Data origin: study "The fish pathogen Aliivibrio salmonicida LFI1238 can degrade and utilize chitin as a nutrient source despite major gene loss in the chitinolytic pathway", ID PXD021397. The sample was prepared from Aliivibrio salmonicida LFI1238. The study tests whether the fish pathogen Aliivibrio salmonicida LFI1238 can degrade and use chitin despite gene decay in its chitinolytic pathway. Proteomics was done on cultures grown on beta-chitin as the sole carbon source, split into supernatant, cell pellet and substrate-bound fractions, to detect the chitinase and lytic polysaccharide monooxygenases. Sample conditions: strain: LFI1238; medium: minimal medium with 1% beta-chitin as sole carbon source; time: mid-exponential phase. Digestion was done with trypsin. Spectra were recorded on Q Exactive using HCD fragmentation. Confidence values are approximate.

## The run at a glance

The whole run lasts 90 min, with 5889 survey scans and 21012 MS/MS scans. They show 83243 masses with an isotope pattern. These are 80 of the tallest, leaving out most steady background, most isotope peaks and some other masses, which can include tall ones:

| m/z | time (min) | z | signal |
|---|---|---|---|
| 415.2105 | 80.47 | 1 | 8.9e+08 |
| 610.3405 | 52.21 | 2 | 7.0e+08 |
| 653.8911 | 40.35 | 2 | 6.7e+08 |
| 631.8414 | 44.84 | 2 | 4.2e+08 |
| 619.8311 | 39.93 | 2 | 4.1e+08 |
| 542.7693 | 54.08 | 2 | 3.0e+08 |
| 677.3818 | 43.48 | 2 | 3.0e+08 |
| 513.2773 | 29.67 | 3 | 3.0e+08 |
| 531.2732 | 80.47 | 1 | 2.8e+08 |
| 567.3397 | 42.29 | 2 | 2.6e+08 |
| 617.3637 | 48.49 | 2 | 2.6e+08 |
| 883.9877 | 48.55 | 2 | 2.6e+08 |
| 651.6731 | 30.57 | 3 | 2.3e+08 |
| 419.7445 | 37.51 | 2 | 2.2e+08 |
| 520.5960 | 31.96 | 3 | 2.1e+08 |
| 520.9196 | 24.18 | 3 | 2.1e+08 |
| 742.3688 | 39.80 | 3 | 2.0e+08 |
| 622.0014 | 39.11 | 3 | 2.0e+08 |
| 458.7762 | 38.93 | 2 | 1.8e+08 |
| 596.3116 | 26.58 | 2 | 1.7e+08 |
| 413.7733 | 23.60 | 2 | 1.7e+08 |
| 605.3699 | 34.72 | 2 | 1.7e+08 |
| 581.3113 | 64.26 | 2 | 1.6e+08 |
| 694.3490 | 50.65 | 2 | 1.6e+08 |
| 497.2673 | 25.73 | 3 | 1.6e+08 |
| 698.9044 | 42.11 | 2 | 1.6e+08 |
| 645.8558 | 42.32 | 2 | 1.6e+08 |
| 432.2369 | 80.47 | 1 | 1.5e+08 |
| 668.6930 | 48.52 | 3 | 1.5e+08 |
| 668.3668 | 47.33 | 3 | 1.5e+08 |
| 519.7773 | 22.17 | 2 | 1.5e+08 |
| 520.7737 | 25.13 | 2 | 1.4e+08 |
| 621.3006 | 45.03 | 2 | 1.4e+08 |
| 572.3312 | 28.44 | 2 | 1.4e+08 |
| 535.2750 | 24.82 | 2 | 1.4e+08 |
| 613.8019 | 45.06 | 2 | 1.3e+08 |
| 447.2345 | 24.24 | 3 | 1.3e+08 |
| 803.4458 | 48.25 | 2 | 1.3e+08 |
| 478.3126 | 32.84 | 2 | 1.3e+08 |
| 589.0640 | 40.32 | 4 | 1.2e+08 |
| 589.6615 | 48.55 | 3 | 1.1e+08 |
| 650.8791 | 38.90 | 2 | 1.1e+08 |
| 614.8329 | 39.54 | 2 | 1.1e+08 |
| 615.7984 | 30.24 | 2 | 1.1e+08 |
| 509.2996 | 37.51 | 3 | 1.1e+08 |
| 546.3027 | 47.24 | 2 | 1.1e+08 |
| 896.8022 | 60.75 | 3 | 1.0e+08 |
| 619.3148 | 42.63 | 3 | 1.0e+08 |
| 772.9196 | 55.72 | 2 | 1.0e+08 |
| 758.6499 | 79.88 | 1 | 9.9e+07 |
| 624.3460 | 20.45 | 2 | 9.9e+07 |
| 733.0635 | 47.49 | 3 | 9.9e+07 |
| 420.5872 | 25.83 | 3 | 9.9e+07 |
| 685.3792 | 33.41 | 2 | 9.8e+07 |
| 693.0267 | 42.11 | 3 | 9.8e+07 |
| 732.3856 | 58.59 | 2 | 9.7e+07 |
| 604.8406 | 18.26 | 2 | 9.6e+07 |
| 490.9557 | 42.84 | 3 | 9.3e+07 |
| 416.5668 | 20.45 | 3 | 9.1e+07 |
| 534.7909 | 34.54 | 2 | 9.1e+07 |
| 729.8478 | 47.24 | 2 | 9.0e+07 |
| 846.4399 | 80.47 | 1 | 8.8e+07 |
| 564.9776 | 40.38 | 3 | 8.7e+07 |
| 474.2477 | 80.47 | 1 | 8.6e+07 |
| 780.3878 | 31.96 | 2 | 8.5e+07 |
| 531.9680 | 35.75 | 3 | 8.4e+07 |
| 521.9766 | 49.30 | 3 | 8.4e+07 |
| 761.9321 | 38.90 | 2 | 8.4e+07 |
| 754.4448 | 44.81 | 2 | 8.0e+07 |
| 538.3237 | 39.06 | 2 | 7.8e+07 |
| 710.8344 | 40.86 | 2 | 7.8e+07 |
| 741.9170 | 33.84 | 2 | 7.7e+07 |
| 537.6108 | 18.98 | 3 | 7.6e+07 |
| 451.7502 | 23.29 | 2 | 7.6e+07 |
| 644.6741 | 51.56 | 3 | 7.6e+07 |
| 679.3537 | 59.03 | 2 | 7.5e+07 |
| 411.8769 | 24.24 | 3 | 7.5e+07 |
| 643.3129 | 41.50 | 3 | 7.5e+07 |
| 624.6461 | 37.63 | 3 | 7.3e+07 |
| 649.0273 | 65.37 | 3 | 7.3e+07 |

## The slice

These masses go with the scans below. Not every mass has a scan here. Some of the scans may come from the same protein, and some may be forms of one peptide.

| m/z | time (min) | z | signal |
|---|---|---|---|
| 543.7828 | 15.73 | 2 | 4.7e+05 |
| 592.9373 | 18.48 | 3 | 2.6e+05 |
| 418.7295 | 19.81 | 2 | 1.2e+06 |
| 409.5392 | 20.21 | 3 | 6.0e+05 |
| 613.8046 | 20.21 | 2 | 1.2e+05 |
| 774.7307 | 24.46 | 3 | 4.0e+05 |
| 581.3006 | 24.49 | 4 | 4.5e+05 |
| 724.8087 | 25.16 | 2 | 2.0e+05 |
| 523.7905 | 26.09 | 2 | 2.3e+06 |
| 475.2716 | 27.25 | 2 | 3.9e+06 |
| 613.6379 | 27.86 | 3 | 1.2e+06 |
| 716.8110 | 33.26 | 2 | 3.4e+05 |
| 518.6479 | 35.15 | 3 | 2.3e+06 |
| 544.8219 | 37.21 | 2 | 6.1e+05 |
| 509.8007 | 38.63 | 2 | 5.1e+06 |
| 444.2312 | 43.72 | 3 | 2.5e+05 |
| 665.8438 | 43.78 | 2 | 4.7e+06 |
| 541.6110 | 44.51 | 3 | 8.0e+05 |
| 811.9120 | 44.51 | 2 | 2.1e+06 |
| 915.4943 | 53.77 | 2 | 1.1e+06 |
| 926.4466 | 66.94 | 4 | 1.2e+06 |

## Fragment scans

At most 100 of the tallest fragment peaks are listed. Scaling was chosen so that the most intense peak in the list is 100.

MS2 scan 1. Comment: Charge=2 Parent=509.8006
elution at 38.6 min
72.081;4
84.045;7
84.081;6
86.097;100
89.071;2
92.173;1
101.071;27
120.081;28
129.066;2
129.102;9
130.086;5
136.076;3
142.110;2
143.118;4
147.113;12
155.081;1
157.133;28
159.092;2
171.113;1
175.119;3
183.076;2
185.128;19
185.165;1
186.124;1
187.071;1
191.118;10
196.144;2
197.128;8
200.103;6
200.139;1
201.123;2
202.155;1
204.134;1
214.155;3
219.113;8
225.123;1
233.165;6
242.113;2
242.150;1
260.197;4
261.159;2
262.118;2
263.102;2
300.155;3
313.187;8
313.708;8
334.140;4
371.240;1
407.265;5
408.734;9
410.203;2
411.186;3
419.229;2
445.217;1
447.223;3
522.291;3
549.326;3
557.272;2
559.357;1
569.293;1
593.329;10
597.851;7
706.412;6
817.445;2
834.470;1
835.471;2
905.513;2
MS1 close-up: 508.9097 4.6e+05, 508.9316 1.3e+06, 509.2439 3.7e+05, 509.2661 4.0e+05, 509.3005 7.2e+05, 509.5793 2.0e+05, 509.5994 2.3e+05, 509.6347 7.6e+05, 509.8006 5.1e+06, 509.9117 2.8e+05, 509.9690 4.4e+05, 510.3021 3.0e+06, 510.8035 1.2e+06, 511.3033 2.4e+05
Fragment assignments: y1 = 147.113 | y2 = 260.197 | y3 = 407.265 | y4 = 522.291 | y5 = 593.329 | y6 = 706.412 | y7 = 834.470 | y8 = 905.513 | b2 = 185.128 | b3 = 313.187 | y1-H2O = 129.102 | y1-NH3 = 130.086 | y7-NH3 = 817.445 | y7-H2O^2 = 408.734 | a2 = 157.133 | int. AD = 187.071 | int. AQ = 200.103 | int. QI-CO = 214.155 | int. FI-CO = 233.165 | int. QI = 242.150 | int. FI = 261.159 | int. DF = 263.102 | int. IAD = 300.155 | int. ADF = 334.140 | int. IADF = 447.223 | Imm-Q-NH3 = 84.045 | Imm-K-NH3 = 84.081 | Imm-L/I = 86.097 | Imm-Q = 101.071 | Imm-F = 120.081
Candidate: LAQIADFIK, 0.99
From: Sodium-type flagellar protein MotY (motY, B6ENQ4)

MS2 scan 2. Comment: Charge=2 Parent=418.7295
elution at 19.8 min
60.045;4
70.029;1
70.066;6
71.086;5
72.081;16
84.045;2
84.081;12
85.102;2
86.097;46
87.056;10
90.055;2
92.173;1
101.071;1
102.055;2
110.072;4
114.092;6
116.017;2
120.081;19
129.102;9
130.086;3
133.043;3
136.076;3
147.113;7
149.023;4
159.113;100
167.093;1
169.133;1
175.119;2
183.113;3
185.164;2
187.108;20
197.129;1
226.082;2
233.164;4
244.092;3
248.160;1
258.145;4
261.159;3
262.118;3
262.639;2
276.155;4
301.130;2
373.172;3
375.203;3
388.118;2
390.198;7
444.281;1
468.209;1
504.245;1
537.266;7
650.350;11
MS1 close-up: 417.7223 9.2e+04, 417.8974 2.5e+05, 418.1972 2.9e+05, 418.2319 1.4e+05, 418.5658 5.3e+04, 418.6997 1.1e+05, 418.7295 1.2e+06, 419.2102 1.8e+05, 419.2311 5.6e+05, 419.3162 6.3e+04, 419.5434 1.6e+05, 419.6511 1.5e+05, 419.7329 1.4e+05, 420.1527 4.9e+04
Fragment assignments: y1 = 147.113 | y2 = 276.155 | y3 = 390.198 | y4 = 537.266 | y5 = 650.350 | b2 = 187.108 | y1-H2O = 129.102 | y1-NH3 = 130.086 | y2-H2O = 258.145 | y3-NH3 = 373.172 | a1 = 60.045 | a2 = 159.113 | int. NE-H2O = 226.082 | int. LF-CO = 233.164 | int. NE = 244.092 | int. LF = 261.159 | int. FN = 262.118 | int. LFN = 375.203 | int. LFNE = 504.245 | Imm-V = 72.081 | Imm-E-H2O = 84.045 | Imm-K-NH3 = 84.081 | Imm-L/I = 86.097 | Imm-N = 87.056 | Imm-E = 102.055 | Imm-F = 120.081
Candidate: SVLFNEK, 0.99
From: Phosphoribosylformylglycinamidine synthase (purL, B6EH08)

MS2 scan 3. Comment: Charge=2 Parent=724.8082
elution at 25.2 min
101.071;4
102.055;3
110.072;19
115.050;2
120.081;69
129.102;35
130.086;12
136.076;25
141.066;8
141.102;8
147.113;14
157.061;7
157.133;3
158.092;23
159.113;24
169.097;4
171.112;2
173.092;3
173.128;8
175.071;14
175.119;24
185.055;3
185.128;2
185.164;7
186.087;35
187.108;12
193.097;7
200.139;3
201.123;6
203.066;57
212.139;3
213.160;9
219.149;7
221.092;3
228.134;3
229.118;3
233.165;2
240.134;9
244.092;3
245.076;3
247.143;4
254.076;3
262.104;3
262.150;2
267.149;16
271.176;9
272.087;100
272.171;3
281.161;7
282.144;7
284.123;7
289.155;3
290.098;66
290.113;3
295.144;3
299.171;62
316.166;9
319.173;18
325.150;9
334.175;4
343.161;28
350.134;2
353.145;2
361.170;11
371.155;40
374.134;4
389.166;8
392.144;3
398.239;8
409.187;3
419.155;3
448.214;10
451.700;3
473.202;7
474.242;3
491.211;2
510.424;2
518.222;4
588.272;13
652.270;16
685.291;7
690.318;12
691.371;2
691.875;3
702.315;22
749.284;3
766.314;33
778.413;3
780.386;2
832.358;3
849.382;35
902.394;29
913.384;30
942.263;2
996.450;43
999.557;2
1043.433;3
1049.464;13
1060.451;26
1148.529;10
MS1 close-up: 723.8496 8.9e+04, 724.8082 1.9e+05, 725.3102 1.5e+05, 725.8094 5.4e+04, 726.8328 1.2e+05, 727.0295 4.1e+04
Fragment assignments: y1 = 175.119 | y2 = 262.150 | y3 = 319.173 | y4 = 448.214 | y6 = 652.270 | y7 = 766.314 | y8 = 913.384 | y9 = 1060.451 | b2 = 203.066 | b3 = 290.098 | b4 = 389.166 | y1-NH3 = 158.092 | y6-CH4SO = 588.272 | y7-CH4SO = 702.315 | y7-NH3 = 749.284 | y8-CH4SO = 849.382 | y9-CH4SO = 996.450 | y9-NH3 = 1043.433 | b2-H2O = 185.055 | b3-H2O = 272.087 | b4-H2O = 371.155 | b5-H2O = 518.222 | a2 = 175.071 | a3 = 262.104 | a4 = 361.170 | int. SV-CO = 159.113 | int. SV-H2O = 169.097 | int. SV = 187.108 | int. VF-CO = 219.149 | int. VF = 247.143 | int. FF-CO = 267.149 | int. FF = 295.144 | int. SVF-H2O = 316.166 | int. SVF = 334.175 | int. FFN = 409.187 | Imm-E = 102.055 | Imm-F = 120.081
Candidate: SDSVFFNGM[Oxidation]EGSR, 0.99
From: Phosphoribosylformylglycinamidine synthase (purL, B6EH08)

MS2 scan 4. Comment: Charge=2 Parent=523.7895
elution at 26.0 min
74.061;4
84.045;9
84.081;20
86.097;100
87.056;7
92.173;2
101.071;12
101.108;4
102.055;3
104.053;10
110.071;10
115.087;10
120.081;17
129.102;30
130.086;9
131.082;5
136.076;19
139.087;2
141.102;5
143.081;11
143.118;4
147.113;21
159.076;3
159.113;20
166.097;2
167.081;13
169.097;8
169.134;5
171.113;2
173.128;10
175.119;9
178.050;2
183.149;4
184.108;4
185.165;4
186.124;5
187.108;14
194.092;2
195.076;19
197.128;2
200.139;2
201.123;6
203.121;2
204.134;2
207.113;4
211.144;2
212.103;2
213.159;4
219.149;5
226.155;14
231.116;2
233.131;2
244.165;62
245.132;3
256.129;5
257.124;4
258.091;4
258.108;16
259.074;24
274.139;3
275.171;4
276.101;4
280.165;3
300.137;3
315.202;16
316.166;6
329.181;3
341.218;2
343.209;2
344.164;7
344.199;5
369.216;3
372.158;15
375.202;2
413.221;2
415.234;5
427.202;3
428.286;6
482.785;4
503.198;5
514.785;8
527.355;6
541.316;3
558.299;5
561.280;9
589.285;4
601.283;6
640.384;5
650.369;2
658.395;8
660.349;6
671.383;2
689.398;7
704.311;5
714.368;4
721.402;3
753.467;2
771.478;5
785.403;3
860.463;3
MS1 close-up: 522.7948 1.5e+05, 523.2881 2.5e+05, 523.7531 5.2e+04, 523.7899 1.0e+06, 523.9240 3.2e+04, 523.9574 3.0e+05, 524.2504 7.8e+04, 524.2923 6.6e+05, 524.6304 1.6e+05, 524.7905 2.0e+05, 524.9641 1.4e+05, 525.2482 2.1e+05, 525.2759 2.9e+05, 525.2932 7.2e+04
Fragment assignments: y1 = 147.113 | y2 = 244.165 | y3 = 315.202 | y4 = 428.286 | y5 = 527.355 | y6 = 658.395 | y7 = 771.478 | b2 = 276.101 | y1-H2O = 129.102 | y1-NH3 = 130.086 | y2-H2O = 226.155 | b2-CH4SO = 212.103 | b2-H2O = 258.091 | b2-NH3 = 259.074 | b3-NH3 = 372.158 | b4-NH3 = 503.198 | b5-H2O = 601.283 | b6-H2O = 714.368 | b7-H2O = 785.403 | a1 = 101.071 | precursor-H2O^2 = 514.785 | int. AP-CO = 141.102 | int. AP = 169.097 | int. VL-CO = 185.165 | int. MV-CO = 203.121 | int. VL = 213.159 | int. MV = 231.116 | int. IM = 245.132 | int. IMV = 344.199 | int. MVLA = 415.234 | Imm-Q-NH3 = 84.045 | Imm-K-NH3 = 84.081 | Imm-L/I = 86.097 | Imm-K = 101.108 | Imm-M = 104.053
Candidate: QM[Oxidation]IMVLAPK, 0.90
From: Translation initiation factor IF-3 (infC, B6EN33)
Looks chimeric with: SVSLVSMPAR/2 at m/z 523.79, with y1 = 175.119 | b2 = 187.108 | b3 = 274.139 | y3 = 343.209 | y5 = 561.280 | y6 = 660.349 | y8 = 860.463

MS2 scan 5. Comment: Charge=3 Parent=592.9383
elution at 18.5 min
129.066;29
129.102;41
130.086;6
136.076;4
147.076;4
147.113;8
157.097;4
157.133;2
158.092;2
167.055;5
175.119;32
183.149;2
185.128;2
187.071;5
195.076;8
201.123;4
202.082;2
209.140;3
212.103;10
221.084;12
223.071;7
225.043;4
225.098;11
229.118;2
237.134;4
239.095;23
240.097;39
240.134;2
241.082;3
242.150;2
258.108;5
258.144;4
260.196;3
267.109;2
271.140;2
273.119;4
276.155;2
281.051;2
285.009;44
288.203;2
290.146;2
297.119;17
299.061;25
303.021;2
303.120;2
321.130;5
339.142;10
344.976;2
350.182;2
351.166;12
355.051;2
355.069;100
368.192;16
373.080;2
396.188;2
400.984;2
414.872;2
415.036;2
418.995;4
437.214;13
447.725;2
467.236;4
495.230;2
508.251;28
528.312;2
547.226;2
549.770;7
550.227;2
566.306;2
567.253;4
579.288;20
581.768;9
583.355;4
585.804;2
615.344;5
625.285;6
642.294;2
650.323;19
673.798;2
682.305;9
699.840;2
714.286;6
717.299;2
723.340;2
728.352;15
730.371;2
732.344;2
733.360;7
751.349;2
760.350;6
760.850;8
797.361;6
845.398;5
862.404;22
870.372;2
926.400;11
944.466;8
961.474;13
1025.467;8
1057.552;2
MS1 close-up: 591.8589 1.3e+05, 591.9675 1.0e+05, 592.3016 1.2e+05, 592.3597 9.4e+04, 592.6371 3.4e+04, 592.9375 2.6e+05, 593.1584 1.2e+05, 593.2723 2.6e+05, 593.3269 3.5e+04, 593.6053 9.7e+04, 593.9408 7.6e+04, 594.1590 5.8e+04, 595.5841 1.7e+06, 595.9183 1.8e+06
Fragment assignments: y1 = 175.119 | y2 = 290.146 | y3 = 437.214 | y4 = 508.251 | y5 = 579.288 | y6 = 650.323 | y7 = 797.361 | y8 = 926.400 | y9 = 1025.467 | y10^2 = 581.768 | y11^2 = 625.285 | y12^2 = 682.305 | y14^2 = 760.350 | b2 = 258.108 | y1-NH3 = 158.092 | y2-NH3 = 273.119 | y7-CH4SO = 733.360 | y8-CH4SO = 862.404 | y9-CH4SO = 961.474 | y10-CH4SO^2 = 549.770 | y12-NH3^2 = 673.798 | y14-CH4SO^2 = 728.352 | y14-H2O^2 = 751.349 | b2-H2O = 240.097 | b2-NH3 = 241.082 | b3-H2O = 297.119 | b4-H2O = 396.188 | int. GVN = 271.140 | int. NSH-H2O = 321.130 | int. NSH = 339.142 | y14^2 iso1 = 760.850
Candidate: EQGVNSHVEM[Oxidation]AAAFDR, 0.99
From: Phosphoribosylformylglycinamidine synthase (purL, B6EH08)

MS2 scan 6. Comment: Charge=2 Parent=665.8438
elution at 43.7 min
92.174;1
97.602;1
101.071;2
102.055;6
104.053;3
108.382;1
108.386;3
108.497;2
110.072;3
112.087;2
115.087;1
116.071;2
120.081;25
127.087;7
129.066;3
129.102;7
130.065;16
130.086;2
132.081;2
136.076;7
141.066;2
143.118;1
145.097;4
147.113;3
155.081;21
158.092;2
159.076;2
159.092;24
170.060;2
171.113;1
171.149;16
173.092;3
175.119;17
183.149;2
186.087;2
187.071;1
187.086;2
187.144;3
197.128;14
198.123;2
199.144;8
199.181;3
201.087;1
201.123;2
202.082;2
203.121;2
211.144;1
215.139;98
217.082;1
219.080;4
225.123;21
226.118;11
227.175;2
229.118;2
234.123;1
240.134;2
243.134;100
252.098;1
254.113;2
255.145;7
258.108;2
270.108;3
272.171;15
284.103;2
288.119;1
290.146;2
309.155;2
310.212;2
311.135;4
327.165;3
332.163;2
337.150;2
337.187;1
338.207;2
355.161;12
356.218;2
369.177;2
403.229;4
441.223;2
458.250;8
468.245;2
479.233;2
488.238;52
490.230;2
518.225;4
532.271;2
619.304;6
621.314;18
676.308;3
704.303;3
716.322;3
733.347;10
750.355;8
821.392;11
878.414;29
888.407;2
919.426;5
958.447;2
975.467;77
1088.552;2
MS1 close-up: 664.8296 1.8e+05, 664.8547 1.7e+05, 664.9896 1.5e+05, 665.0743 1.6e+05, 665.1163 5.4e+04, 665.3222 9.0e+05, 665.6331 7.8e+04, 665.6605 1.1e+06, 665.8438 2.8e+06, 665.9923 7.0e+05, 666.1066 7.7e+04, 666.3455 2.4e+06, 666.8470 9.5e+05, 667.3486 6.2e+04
Fragment assignments: y1 = 175.119 | y2 = 272.171 | y3 = 458.250 | y4 = 621.314 | y5 = 750.355 | y6 = 821.392 | y7 = 878.414 | y8 = 975.467 | y8^2 = 488.238 | y9 = 1088.552 | b2 = 243.134 | b3 = 356.218 | y1-NH3 = 158.092 | y2-NH3 = 255.145 | y3-NH3 = 441.223 | y8-NH3 = 958.447 | y8-H2O^2 = 479.233 | b2-H2O = 225.123 | b3-H2O = 338.207 | a1 = 102.055 | a2 = 215.139 | int. GA-CO = 101.071 | int. PG-CO = 127.087 | int. GA = 129.066 | int. PG = 155.081 | int. AE-CO = 173.092 | int. IP-CO = 183.149 | int. LI-CO = 199.181 | int. AE = 201.087 | int. IP = 211.144 | int. PGA = 226.118 | int. LI = 227.175 | int. GAE = 258.108 | int. PGAE = 355.161 | int. PGAEY = 518.225 | int. PGAEYW = 704.303 | Imm-R-NH3 = 112.087 | Imm-Y = 136.076 | Imm-W = 159.092
Candidate: ELIPGAEYWPR, 0.99
From: Phosphoribosylformylglycinamidine synthase (purL, B6EH08)

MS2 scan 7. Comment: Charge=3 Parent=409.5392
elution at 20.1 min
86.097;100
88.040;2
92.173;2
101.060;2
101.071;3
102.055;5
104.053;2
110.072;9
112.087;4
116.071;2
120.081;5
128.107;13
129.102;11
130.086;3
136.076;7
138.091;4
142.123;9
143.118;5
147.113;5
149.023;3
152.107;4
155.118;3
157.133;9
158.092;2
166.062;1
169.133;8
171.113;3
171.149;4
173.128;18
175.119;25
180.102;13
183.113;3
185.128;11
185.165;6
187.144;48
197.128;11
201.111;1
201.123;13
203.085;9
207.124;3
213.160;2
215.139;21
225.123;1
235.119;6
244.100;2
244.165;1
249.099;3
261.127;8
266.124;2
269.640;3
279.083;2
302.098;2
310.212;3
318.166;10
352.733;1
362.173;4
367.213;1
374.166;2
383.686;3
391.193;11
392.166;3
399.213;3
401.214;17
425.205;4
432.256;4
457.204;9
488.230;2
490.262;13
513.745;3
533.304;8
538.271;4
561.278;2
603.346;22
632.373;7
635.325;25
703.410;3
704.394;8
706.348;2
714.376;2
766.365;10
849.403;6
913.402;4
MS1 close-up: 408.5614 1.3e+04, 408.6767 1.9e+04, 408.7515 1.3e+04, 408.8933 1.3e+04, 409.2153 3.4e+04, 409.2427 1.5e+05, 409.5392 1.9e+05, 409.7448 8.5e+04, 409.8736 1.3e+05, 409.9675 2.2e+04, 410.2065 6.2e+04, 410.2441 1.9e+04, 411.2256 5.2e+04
Fragment assignments: y1 = 175.119 | y3 = 401.214 | y3^2 = 201.111 | y4 = 538.271 | y4^2 = 269.640 | y5 = 635.325 | y5^2 = 318.166 | y6 = 766.365 | y6^2 = 383.686 | y7 = 913.402 | y7^2 = 457.204 | y8^2 = 513.745 | b2 = 201.123 | y1-NH3 = 158.092 | y4-NH3^2 = 261.127 | y7-CH4SO = 849.403 | y7-CH4SO^2 = 425.205 | b2-H2O = 183.113 | a2 = 173.128 | int. TI-CO = 187.144 | int. TI-H2O = 197.128 | int. PH-CO = 207.124 | int. TI = 215.139 | int. PH = 235.119 | int. M[Oxidation]M = 279.083 | int. TIM[Oxidation] = 362.173 | int. IM[Oxidation]M = 392.166 | Imm-L/I = 86.097 | Imm-E = 102.055 | Imm-M = 104.053 | Imm-H = 110.072 | Imm-R-NH3 = 112.087
Candidate: VTIM[Oxidation]MPHPER, 0.99
From: Phosphoribosylformylglycinamidine synthase (purL, B6EH08)

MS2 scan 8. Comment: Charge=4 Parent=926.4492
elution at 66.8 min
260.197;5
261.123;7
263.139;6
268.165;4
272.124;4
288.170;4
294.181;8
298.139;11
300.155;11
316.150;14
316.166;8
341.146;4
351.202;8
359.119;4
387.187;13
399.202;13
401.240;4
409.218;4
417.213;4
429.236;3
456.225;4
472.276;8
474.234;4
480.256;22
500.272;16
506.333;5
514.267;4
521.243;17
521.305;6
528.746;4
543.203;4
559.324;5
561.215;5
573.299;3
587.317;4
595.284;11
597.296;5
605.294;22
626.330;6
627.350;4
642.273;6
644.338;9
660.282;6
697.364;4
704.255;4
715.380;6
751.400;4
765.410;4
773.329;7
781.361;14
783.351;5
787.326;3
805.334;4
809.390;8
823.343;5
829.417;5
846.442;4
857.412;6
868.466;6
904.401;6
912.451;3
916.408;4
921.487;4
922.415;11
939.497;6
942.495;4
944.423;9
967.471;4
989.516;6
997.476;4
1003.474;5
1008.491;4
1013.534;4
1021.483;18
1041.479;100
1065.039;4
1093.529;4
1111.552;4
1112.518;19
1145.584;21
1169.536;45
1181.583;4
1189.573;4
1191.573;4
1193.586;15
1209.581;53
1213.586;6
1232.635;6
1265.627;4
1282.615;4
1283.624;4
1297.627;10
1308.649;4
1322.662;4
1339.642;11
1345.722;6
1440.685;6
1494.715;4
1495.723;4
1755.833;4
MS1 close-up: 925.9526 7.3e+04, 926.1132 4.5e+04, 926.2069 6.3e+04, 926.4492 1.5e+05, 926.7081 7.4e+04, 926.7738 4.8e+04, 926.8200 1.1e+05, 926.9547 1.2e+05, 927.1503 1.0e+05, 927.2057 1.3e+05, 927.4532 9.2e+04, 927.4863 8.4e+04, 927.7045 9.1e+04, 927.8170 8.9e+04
Fragment assignments: y2 = 260.197 | y9 = 989.516 | y12 = 1232.635 | y13 = 1345.722 | b3 = 359.119 | b7 = 773.329 | b22-H2O^2 = 1169.536
Candidate: NEDLDSVLSTLAAN[Deamidated]ELGEC[Carbamidomethyl]SHVIGSVADSDELVIK picked at isotope +2, 0.50; or NEDLDSVLSTLAANELGEC[Carbamidomethyl]SHVIGSVADSDELVIK picked at isotope +3, 0.05; or none of these, 0.45
From: Phosphoribosylformylglycinamidine synthase (purL, B6EH08), if the peptide is right

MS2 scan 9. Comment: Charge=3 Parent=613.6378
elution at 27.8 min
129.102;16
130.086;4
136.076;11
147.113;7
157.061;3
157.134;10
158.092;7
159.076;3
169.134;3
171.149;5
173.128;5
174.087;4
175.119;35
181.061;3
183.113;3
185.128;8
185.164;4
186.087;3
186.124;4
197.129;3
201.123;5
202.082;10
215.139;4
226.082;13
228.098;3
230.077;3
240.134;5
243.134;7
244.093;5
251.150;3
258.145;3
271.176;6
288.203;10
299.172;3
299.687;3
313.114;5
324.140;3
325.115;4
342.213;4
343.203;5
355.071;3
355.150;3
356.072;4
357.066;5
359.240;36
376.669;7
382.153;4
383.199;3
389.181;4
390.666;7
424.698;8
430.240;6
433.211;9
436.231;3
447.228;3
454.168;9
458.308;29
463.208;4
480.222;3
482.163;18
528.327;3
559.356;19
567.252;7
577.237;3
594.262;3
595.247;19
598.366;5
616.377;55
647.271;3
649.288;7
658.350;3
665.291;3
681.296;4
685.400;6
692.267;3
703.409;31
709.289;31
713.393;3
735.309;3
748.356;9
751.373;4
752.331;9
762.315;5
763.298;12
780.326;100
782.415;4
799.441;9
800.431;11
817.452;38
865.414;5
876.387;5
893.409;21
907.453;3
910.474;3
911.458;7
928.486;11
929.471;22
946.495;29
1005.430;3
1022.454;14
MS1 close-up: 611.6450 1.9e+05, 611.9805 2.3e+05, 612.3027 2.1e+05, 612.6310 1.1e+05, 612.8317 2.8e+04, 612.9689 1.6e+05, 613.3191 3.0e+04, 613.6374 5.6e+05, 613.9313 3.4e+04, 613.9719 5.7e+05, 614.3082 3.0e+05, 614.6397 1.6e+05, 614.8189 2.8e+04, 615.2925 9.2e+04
Fragment assignments: y1 = 175.119 | y2 = 288.203 | y3 = 359.240 | y4 = 458.308 | y5 = 559.356 | y6 = 616.377 | y7 = 703.409 | y8 = 817.452 | y9 = 946.495 | b2 = 230.077 | b4 = 482.163 | b5 = 595.247 | b6 = 709.289 | b6^2 = 355.150 | b7 = 780.326 | b7^2 = 390.666 | b8 = 893.409 | b9 = 1022.454 | y1-NH3 = 158.092 | y2-NH3 = 271.176 | y3-NH3 = 342.213 | y6-H2O = 598.366 | y6-H2O^2 = 299.687 | y7-H2O = 685.400 | y7-H2O^2 = 343.203 | y8-H2O = 799.441 | y8-NH3 = 800.431 | y9-H2O = 928.486 | y9-NH3 = 929.471 | b5-H2O = 577.237 | b6-NH3 = 692.267 | b7-H2O = 762.315 | b7-NH3 = 763.298 | b7-NH3^2 = 382.153 | b8-NH3 = 876.387 | b9-NH3 = 1005.430 | a2 = 202.082 | a4 = 454.168 | a5 = 567.252 | a6 = 681.296 | a7 = 752.331 | a8 = 865.414 | int. AI-CO = 157.134 | int. GT = 159.076 | int. TV-CO = 173.128 | int. TV-H2O = 183.113 | int. AI = 185.128 | int. NA = 186.087 | int. TV = 201.123 | int. IE-CO = 215.139 | int. EN-H2O = 226.082 | int. GTV-H2O = 240.134 | int. IE = 243.134 | int. EN = 244.093 | int. HL = 251.150 | int. GTV = 258.145 | int. LNA = 299.172 | int. HLNA = 436.231 | int. NDHL = 480.222
Candidate: DNDHLNAIENSGTVALR, 0.99
From: Phosphoribosylformylglycinamidine synthase (purL, B6EH08)

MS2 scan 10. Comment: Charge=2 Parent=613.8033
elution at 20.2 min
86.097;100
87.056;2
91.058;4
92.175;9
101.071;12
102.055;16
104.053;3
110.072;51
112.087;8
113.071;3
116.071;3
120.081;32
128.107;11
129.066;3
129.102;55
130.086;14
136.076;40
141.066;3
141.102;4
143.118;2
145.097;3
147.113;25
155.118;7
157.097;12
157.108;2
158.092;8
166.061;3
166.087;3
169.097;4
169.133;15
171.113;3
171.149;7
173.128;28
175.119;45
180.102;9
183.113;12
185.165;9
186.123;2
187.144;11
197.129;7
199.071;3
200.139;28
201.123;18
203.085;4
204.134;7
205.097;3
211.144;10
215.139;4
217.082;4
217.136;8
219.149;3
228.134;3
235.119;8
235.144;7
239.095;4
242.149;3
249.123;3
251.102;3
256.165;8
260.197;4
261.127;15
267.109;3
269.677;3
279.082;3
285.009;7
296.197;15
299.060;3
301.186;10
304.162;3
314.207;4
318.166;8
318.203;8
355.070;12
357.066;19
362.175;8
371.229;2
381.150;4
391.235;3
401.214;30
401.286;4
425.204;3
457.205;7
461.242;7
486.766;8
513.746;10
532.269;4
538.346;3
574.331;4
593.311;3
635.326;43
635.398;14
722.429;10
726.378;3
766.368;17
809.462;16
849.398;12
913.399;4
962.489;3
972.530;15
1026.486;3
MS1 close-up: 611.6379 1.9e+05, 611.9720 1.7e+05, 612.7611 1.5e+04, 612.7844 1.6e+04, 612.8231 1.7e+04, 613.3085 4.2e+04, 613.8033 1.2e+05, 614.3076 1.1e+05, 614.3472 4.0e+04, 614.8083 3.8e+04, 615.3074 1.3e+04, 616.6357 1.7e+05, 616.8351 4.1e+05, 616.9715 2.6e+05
Same neutral mass as scan 7, in a different charge state and at about the same time. Recurring here: scan 7's y1, y3, y5, y5^2, y6, y7, y7^2 and y8^2.
Fragment assignments: y1 = 175.119 | y2 = 304.162 | y3 = 401.214 | y5 = 635.326 | y5^2 = 318.166 | y6 = 766.368 | y7 = 913.399 | y7^2 = 457.205 | y8 = 1026.486 | y8^2 = 513.746 | b2 = 201.123 | b3 = 314.207 | b4 = 461.242 | y1-H2O = 157.108 | y1-NH3 = 158.092 | y7-CH4SO = 849.398 | y7-CH4SO^2 = 425.204 | y8-CH4SO = 962.489 | b2-H2O = 183.113 | b3-H2O = 296.197 | a2 = 173.128 | int. TIM[Oxidation] = 362.175 | Imm-L/I = 86.097 | Imm-E = 102.055 | Imm-M = 104.053 | Imm-H = 110.072 | Imm-R-NH3 = 112.087
Candidate: VTIM[Oxidation]MPHPER, 0.99
From: Phosphoribosylformylglycinamidine synthase (purL, B6EH08)

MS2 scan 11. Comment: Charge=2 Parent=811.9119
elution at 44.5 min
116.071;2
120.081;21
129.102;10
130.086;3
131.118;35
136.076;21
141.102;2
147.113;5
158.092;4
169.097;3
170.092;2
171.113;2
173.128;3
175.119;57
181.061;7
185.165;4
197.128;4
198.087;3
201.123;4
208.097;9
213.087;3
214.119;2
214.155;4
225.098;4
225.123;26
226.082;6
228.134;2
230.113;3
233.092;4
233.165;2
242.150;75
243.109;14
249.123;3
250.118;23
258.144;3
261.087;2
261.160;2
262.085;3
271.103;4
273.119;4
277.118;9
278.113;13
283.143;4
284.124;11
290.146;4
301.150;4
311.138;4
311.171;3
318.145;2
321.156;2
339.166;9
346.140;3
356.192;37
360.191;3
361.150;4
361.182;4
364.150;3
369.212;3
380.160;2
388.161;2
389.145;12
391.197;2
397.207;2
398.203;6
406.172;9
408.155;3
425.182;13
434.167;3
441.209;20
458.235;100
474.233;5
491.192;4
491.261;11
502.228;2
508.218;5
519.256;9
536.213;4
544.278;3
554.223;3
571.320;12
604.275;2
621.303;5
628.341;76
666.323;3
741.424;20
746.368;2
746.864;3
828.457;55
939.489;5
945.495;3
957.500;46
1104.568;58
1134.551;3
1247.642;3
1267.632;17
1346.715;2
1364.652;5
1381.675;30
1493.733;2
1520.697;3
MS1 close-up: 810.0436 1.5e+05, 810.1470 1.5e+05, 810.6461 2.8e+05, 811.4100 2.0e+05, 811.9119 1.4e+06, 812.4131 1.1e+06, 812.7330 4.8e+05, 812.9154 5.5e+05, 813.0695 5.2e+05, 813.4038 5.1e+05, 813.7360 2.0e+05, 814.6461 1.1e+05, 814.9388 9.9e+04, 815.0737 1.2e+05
Fragment assignments: y1 = 175.119 | y2 = 290.146 | y3 = 361.182 | y4 = 458.235 | y5 = 571.320 | y6 = 628.341 | y7 = 741.424 | y8 = 828.457 | y9 = 957.500 | y10 = 1104.568 | y11 = 1267.632 | y12 = 1381.675 | b2 = 242.150 | b3 = 356.192 | b4 = 519.256 | b5 = 666.323 | y1-NH3 = 158.092 | y2-NH3 = 273.119 | y4-NH3 = 441.209 | y9-H2O = 939.489 | y10-NH3^2 = 544.278 | y12-NH3 = 1364.652 | y13-H2O^2 = 746.368 | b2-NH3 = 225.123 | b3-NH3 = 339.166 | b4-NH3 = 502.228 | a2 = 214.155 | a4 = 491.261 | int. PA-CO = 141.102 | int. PA = 169.097 | int. IG = 171.113 | int. SI-CO = 173.128 | int. SI = 201.123 | int. QN = 243.109 | int. FE-CO = 249.123 | int. NY-CO = 250.118 | int. SIG = 258.144 | int. FE = 277.118 | int. NY = 278.113 | int. YF-CO = 283.143 | int. PAD = 284.124 | int. YF = 311.138 | int. FES-H2O = 346.140 | int. FES = 364.150 | int. LPAD = 397.207 | int. QNY = 406.172 | int. NYF = 425.182 | int. NYFE = 554.223 | Imm-F = 120.081 | Imm-Y = 136.076 | y13-H2O^2 iso1 = 746.864
Candidate: LQNYFESIGLPADR, 0.99
From: Sodium-type flagellar protein MotY (motY, B6ENQ4)

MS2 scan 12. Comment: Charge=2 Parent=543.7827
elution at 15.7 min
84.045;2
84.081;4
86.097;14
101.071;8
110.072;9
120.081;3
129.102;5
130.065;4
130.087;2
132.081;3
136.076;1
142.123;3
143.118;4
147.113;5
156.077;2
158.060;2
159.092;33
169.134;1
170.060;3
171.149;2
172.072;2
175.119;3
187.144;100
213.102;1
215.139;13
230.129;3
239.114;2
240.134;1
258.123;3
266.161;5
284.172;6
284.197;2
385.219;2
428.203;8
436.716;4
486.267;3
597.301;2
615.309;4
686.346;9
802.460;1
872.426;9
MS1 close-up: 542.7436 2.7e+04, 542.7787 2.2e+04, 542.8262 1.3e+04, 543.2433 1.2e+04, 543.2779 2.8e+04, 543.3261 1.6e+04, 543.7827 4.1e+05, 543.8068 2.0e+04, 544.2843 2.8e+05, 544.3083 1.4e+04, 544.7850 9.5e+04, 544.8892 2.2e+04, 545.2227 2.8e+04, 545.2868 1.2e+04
Fragment assignments: y1 = 147.113 | y2 = 284.172 | y3 = 385.219 | y4 = 486.267 | y5 = 615.309 | y6 = 686.346 | y7 = 872.426 | y7^2 = 436.716 | b2 = 215.139 | y1-H2O = 129.102 | y1-NH3 = 130.087 | y2-H2O = 266.161 | y5-H2O = 597.301 | y7-NH3^2 = 428.203 | a2 = 187.144 | int. WA-CO = 230.129 | int. TH = 239.114 | int. WA = 258.123 | Imm-E-H2O = 84.045 | Imm-K-NH3 = 84.081 | Imm-L/I = 86.097 | Imm-H = 110.072 | Imm-W = 159.092
Candidate: TIWAETTHK, 0.99
From: Phosphoribosylformylglycinamidine synthase (purL, B6EH08)

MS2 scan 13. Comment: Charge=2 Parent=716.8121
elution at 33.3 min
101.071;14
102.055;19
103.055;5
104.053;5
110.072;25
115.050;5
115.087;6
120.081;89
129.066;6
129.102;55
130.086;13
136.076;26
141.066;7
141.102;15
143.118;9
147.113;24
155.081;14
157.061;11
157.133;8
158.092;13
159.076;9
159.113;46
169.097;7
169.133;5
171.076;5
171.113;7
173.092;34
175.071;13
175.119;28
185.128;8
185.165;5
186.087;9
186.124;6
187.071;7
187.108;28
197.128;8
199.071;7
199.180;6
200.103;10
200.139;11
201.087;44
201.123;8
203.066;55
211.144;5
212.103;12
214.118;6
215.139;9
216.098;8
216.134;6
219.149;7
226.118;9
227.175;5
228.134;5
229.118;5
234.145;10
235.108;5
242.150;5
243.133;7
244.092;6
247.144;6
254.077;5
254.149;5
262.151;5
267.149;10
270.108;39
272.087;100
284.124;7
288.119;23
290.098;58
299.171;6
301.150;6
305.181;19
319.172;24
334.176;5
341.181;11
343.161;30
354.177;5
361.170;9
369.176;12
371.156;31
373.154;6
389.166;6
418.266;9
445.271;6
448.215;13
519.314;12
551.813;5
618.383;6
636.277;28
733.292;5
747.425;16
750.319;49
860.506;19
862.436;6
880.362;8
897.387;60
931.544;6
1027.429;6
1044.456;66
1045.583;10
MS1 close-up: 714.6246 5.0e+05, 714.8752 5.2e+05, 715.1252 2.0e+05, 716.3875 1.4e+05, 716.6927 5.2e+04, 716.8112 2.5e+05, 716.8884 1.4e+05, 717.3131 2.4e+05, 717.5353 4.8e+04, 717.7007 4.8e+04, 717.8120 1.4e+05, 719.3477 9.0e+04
Compared with scan 3, the neutral mass is about 15.99 Da lighter. Recurring here: that scan's b2, b3, b4, y1, y2, y3 and y4. Moved by the same mass: scan 3's y6 to 636.277, y7 to 750.319, y8 to 897.387, y9 to 1044.456.
Fragment assignments: y1 = 175.119 | y2 = 262.151 | y3 = 319.172 | y4 = 448.215 | y6 = 636.277 | y7 = 750.319 | y8 = 897.387 | y9 = 1044.456 | b2 = 203.066 | b3 = 290.098 | b4 = 389.166 | y1-NH3 = 158.092 | y7-NH3 = 733.292 | y8-NH3 = 880.362 | y9-NH3 = 1027.429 | b3-H2O = 272.087 | b4-H2O = 371.156 | a2 = 175.071 | a4 = 361.170 | int. EG-CO = 159.076 | int. SV-CO = 159.113 | int. SV-H2O = 169.097 | int. EG = 187.071 | int. SV = 187.108 | int. VF-CO = 219.149 | int. VF = 247.144 | int. SVF = 334.176 | Imm-E = 102.055 | Imm-M = 104.053 | Imm-F = 120.081
Candidate: SDSVFFNGMEGSR, 0.99
From: Phosphoribosylformylglycinamidine synthase (purL, B6EH08)
Looks chimeric with: AESVNALEVTIASK/2 at m/z 716.39, with y1 = 147.113 | b2 = 201.087 | y2 = 234.145 | b3 = 288.119 | y3 = 305.181 | y4 = 418.266 | y5 = 519.314 | y6 = 618.383 | y7 = 747.425 | y8 = 860.506 | y9 = 931.544 | y10 = 1045.583

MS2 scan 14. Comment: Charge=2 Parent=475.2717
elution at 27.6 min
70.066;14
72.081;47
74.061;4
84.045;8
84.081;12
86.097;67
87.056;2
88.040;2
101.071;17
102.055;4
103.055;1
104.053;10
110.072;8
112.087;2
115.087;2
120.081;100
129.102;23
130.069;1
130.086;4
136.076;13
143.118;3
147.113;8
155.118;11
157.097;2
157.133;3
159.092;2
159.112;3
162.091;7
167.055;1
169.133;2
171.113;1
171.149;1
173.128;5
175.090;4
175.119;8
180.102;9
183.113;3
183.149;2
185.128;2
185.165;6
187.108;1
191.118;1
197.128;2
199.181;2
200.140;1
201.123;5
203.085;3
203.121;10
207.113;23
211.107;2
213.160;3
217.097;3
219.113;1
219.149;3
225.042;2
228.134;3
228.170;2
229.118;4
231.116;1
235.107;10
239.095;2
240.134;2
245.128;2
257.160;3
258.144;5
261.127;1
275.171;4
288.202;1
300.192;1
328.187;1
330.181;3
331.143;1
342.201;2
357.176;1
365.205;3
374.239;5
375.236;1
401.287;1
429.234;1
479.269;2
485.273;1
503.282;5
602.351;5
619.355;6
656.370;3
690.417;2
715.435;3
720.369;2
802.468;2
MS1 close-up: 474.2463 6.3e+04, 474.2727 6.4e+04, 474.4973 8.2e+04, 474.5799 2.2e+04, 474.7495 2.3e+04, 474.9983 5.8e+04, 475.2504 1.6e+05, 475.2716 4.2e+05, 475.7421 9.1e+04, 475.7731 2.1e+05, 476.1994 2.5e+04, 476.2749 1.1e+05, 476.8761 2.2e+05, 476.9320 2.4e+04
Fragment assignments: y1 = 147.113 | y2 = 275.171 | y3 = 374.239 | y4 = 503.282 | y5 = 602.351 | y6 = 715.435 | y7 = 802.468 | b2 = 235.107 | y1-H2O = 129.102 | y1-NH3 = 130.086 | y2-H2O = 257.160 | y2-NH3 = 258.144 | y4-H2O = 485.273 | b2-H2O = 217.097 | b3-H2O = 330.181 | a2 = 207.113 | int. SL-CO = 173.128 | int. SL-H2O = 183.113 | int. LV-CO = 185.165 | int. VQ-CO = 200.140 | int. SL = 201.123 | int. VE-H2O = 211.107 | int. LV = 213.160 | int. VQ = 228.134 | int. VE = 229.118 | int. SLV = 300.192 | int. VEV = 328.187 | int. LVE = 342.201 | int. EVQ = 357.176 | int. SLVE = 429.234 | Imm-V = 72.081 | Imm-E-H2O = 84.045 | Imm-K-NH3 = 84.081 | Imm-L/I = 86.097 | Imm-Q = 101.071 | Imm-E = 102.055 | Imm-F = 120.081
Candidate: FSLVEVQK, 0.99
From: Phosphoribosylformylglycinamidine synthase (purL, B6EH08)

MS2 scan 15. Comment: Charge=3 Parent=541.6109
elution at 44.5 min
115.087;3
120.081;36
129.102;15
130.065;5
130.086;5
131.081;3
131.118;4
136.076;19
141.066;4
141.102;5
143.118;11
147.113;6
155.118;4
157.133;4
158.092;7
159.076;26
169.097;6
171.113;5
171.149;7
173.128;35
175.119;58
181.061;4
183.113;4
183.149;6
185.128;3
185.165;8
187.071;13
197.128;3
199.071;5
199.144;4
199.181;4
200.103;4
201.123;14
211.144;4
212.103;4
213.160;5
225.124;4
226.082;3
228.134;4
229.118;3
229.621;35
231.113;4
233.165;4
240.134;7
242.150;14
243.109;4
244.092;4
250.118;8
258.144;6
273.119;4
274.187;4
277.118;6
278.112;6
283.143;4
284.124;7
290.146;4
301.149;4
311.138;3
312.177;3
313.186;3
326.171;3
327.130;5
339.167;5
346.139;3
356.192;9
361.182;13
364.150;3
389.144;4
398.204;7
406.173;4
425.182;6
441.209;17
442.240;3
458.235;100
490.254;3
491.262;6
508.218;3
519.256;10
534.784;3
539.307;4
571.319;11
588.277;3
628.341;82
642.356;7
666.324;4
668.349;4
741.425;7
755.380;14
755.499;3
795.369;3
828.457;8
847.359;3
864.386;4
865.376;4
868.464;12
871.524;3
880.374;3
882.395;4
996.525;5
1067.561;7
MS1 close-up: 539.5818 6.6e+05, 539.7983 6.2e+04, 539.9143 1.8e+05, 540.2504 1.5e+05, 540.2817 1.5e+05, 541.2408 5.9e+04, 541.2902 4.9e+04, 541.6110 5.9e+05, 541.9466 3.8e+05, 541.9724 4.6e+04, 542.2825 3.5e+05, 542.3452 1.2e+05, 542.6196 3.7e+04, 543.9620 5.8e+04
The same neutral mass as scan 11, at another charge and at about the same time. The peaks in common include scan 11's y1, y2, y3, y4, y5, y6, y7 and y8.
Fragment assignments: y1 = 175.119 | y2 = 290.146 | y3 = 361.182 | y4 = 458.235 | y4^2 = 229.621 | y5 = 571.319 | y6 = 628.341 | y7 = 741.425 | y8 = 828.457 | b2 = 242.150 | b3 = 356.192 | b4 = 519.256 | b5 = 666.324 | b6 = 795.369 | b7 = 882.395 | y1-NH3 = 158.092 | y2-NH3 = 273.119 | y4-NH3 = 441.209 | b2-NH3 = 225.124 | b3-NH3 = 339.167 | b7-H2O = 864.386 | b7-NH3 = 865.376 | a4 = 491.262 | int. PA-CO = 141.102 | int. IG-CO = 143.118 | int. PA = 169.097 | int. IG = 171.113 | int. SI-CO = 173.128 | int. SI-H2O = 183.113 | int. LP-CO = 183.149 | int. SI = 201.123 | int. LP = 211.144 | int. SIG-H2O = 240.134 | int. QN = 243.109 | int. NY-CO = 250.118 | int. SIG = 258.144 | int. FE = 277.118 | int. NY = 278.112 | int. YF-CO = 283.143 | int. PAD = 284.124 | int. YF = 311.138 | int. FES-H2O = 346.139 | int. FES = 364.150 | int. QNY = 406.173 | int. NYF = 425.182 | Imm-F = 120.081 | Imm-Y = 136.076
Candidate: LQNYFESIGLPADR, 0.99
From: Sodium-type flagellar protein MotY (motY, B6ENQ4)
Looks chimeric with: DAGTVLAQLSENLHR/3 at m/z 541.95, with b2 = 187.071 | b3 = 244.092 | y2 = 312.177 | y4 = 539.307 | y5 = 668.349 | y6 = 755.380 | y7 = 868.464 | y8 = 996.525 | y9 = 1067.561

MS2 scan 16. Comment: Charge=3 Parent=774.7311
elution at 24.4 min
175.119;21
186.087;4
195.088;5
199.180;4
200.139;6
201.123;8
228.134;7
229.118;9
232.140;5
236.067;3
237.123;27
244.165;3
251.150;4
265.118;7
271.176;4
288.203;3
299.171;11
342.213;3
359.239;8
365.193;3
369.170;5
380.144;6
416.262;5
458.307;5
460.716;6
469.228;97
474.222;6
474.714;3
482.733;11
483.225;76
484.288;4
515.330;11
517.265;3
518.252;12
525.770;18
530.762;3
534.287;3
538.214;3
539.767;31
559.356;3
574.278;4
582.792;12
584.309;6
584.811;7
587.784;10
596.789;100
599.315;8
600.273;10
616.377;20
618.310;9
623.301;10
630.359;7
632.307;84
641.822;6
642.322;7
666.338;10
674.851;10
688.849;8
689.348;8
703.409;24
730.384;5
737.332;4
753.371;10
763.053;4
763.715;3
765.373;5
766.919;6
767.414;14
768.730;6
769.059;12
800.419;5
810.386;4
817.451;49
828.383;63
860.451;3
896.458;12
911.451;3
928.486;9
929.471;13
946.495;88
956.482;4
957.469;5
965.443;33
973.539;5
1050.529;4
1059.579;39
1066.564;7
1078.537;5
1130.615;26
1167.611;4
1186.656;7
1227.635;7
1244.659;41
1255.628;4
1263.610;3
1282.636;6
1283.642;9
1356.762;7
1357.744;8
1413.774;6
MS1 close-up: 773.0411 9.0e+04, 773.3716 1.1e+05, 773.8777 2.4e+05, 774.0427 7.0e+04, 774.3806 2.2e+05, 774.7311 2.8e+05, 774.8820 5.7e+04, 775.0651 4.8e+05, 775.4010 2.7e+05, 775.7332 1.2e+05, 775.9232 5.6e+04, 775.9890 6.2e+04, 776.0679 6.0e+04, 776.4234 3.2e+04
Against scan 9, this peptide measures about 483.28 Da heavier. Shared peaks include that scan's y2, y3, y4, y5, y6, y7, y8 and y9. Shifted by that mass, divided by the ion's charge: that scan's b4 to 965.443 (b8 here), b6^2 to 596.789 (b10^2 here), b7 to 1263.610 (b11 here), b7^2 to 632.307 (b11^2 here).
Fragment assignments: y1 = 175.119 | y2 = 288.203 | y3 = 359.239 | y4 = 458.307 | y5 = 559.356 | y6 = 616.377 | y7 = 703.409 | y8 = 817.451 | y9 = 946.495 | y10 = 1059.579 | y11 = 1130.615 | y12 = 1244.659 | y13 = 1357.744 | b2 = 229.118 | b4 = 484.288 | b5 = 599.315 | b7 = 828.383 | b8 = 965.443 | b8^2 = 483.225 | b9^2 = 539.767 | b10^2 = 596.789 | b11 = 1263.610 | b11^2 = 632.307 | b12^2 = 688.849 | b13^2 = 753.371 | b14^2 = 810.386 | y2-NH3 = 271.176 | y3-NH3 = 342.213 | y8-NH3 = 800.419 | y9-H2O = 928.486 | y9-NH3 = 929.471 | y12-NH3 = 1227.635 | b8-H2O^2 = 474.222 | b8-NH3^2 = 474.714 | b9-H2O^2 = 530.762 | b10-H2O^2 = 587.784 | b11-H2O^2 = 623.301 | a2 = 201.123 | precursor-H2O^3 = 768.730 | precursor-NH3^3 = 769.059 | int. NA = 186.087 | int. LN-CO = 200.139 | int. LN = 228.134 | int. HL = 251.150 | int. LNA = 299.171 | int. HLN = 365.193 | b12^2 iso1 = 689.348
Candidate: VEVRDNDHLNAIENSGTVALR, 0.99
From: Phosphoribosylformylglycinamidine synthase (purL, B6EH08)
Looks chimeric with: TYDTGIEHDVALGR/2 at m/z 773.88, with y2 = 232.140 | b2 = 265.118 | b3 = 380.144 | y4 = 416.262 | y5 = 515.330 | b5 = 538.214 | y6 = 630.359 | y7 = 767.414 | y8 = 896.458 | y10 = 1066.564 | y11 = 1167.611 | y12 = 1282.636

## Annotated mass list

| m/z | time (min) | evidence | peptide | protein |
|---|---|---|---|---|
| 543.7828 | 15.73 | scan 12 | TIWAETTHK | purL |
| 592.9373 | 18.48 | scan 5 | EQGVNSHVEM[Oxidation]AAAFDR | purL |
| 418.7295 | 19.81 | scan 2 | SVLFNEK | purL |
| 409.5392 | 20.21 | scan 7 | VTIM[Oxidation]MPHPER | purL |
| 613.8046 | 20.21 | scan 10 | VTIM[Oxidation]MPHPER | purL |
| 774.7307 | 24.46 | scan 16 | VEVRDNDHLNAIENSGTVALR | purL |
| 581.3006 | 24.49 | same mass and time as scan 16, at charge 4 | VEVRDNDHLNAIENSGTVALR | purL |
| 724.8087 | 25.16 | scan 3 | SDSVFFNGM[Oxidation]EGSR | purL |
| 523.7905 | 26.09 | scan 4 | QM[Oxidation]IMVLAPK | infC |
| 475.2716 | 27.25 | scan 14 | FSLVEVQK | purL |
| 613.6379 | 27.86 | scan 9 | DNDHLNAIENSGTVALR | purL |
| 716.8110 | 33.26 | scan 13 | SDSVFFNGMEGSR | purL |
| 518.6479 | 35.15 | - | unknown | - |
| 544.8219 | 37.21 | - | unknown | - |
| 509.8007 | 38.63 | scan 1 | LAQIADFIK | motY |
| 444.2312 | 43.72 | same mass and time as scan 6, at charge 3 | ELIPGAEYWPR | purL |
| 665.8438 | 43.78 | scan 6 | ELIPGAEYWPR | purL |
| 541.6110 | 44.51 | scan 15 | LQNYFESIGLPADR | motY |
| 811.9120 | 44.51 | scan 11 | LQNYFESIGLPADR | motY |
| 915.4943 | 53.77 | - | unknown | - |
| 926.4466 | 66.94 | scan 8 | NEDLDSVLSTLAAN[Deamidated]ELGEC[Carbamidomethyl]SHVIGSVADSDELVIK picked at isotope +2 (uncertain) | purL, if the peptide is right |

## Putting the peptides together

- Scans 1, 11 and 15: 2 peptides of Sodium-type flagellar protein MotY (motY, B6ENQ4). These scans cover residues 201-209 and 243-256 of its 292 residues.
- Scans 2, 3, 5, 6, 7, 9, 10, 12, 13, 14 and 16: 9 peptides of Phosphoribosylformylglycinamidine synthase (purL, B6EH08). These scans cover residues 992-1000, 1061-1076, 1123-1129, 1160-1170, 1183-1203, 1215-1235 and 1268-1277 of its 1309 residues. Scan 8 may belong here too.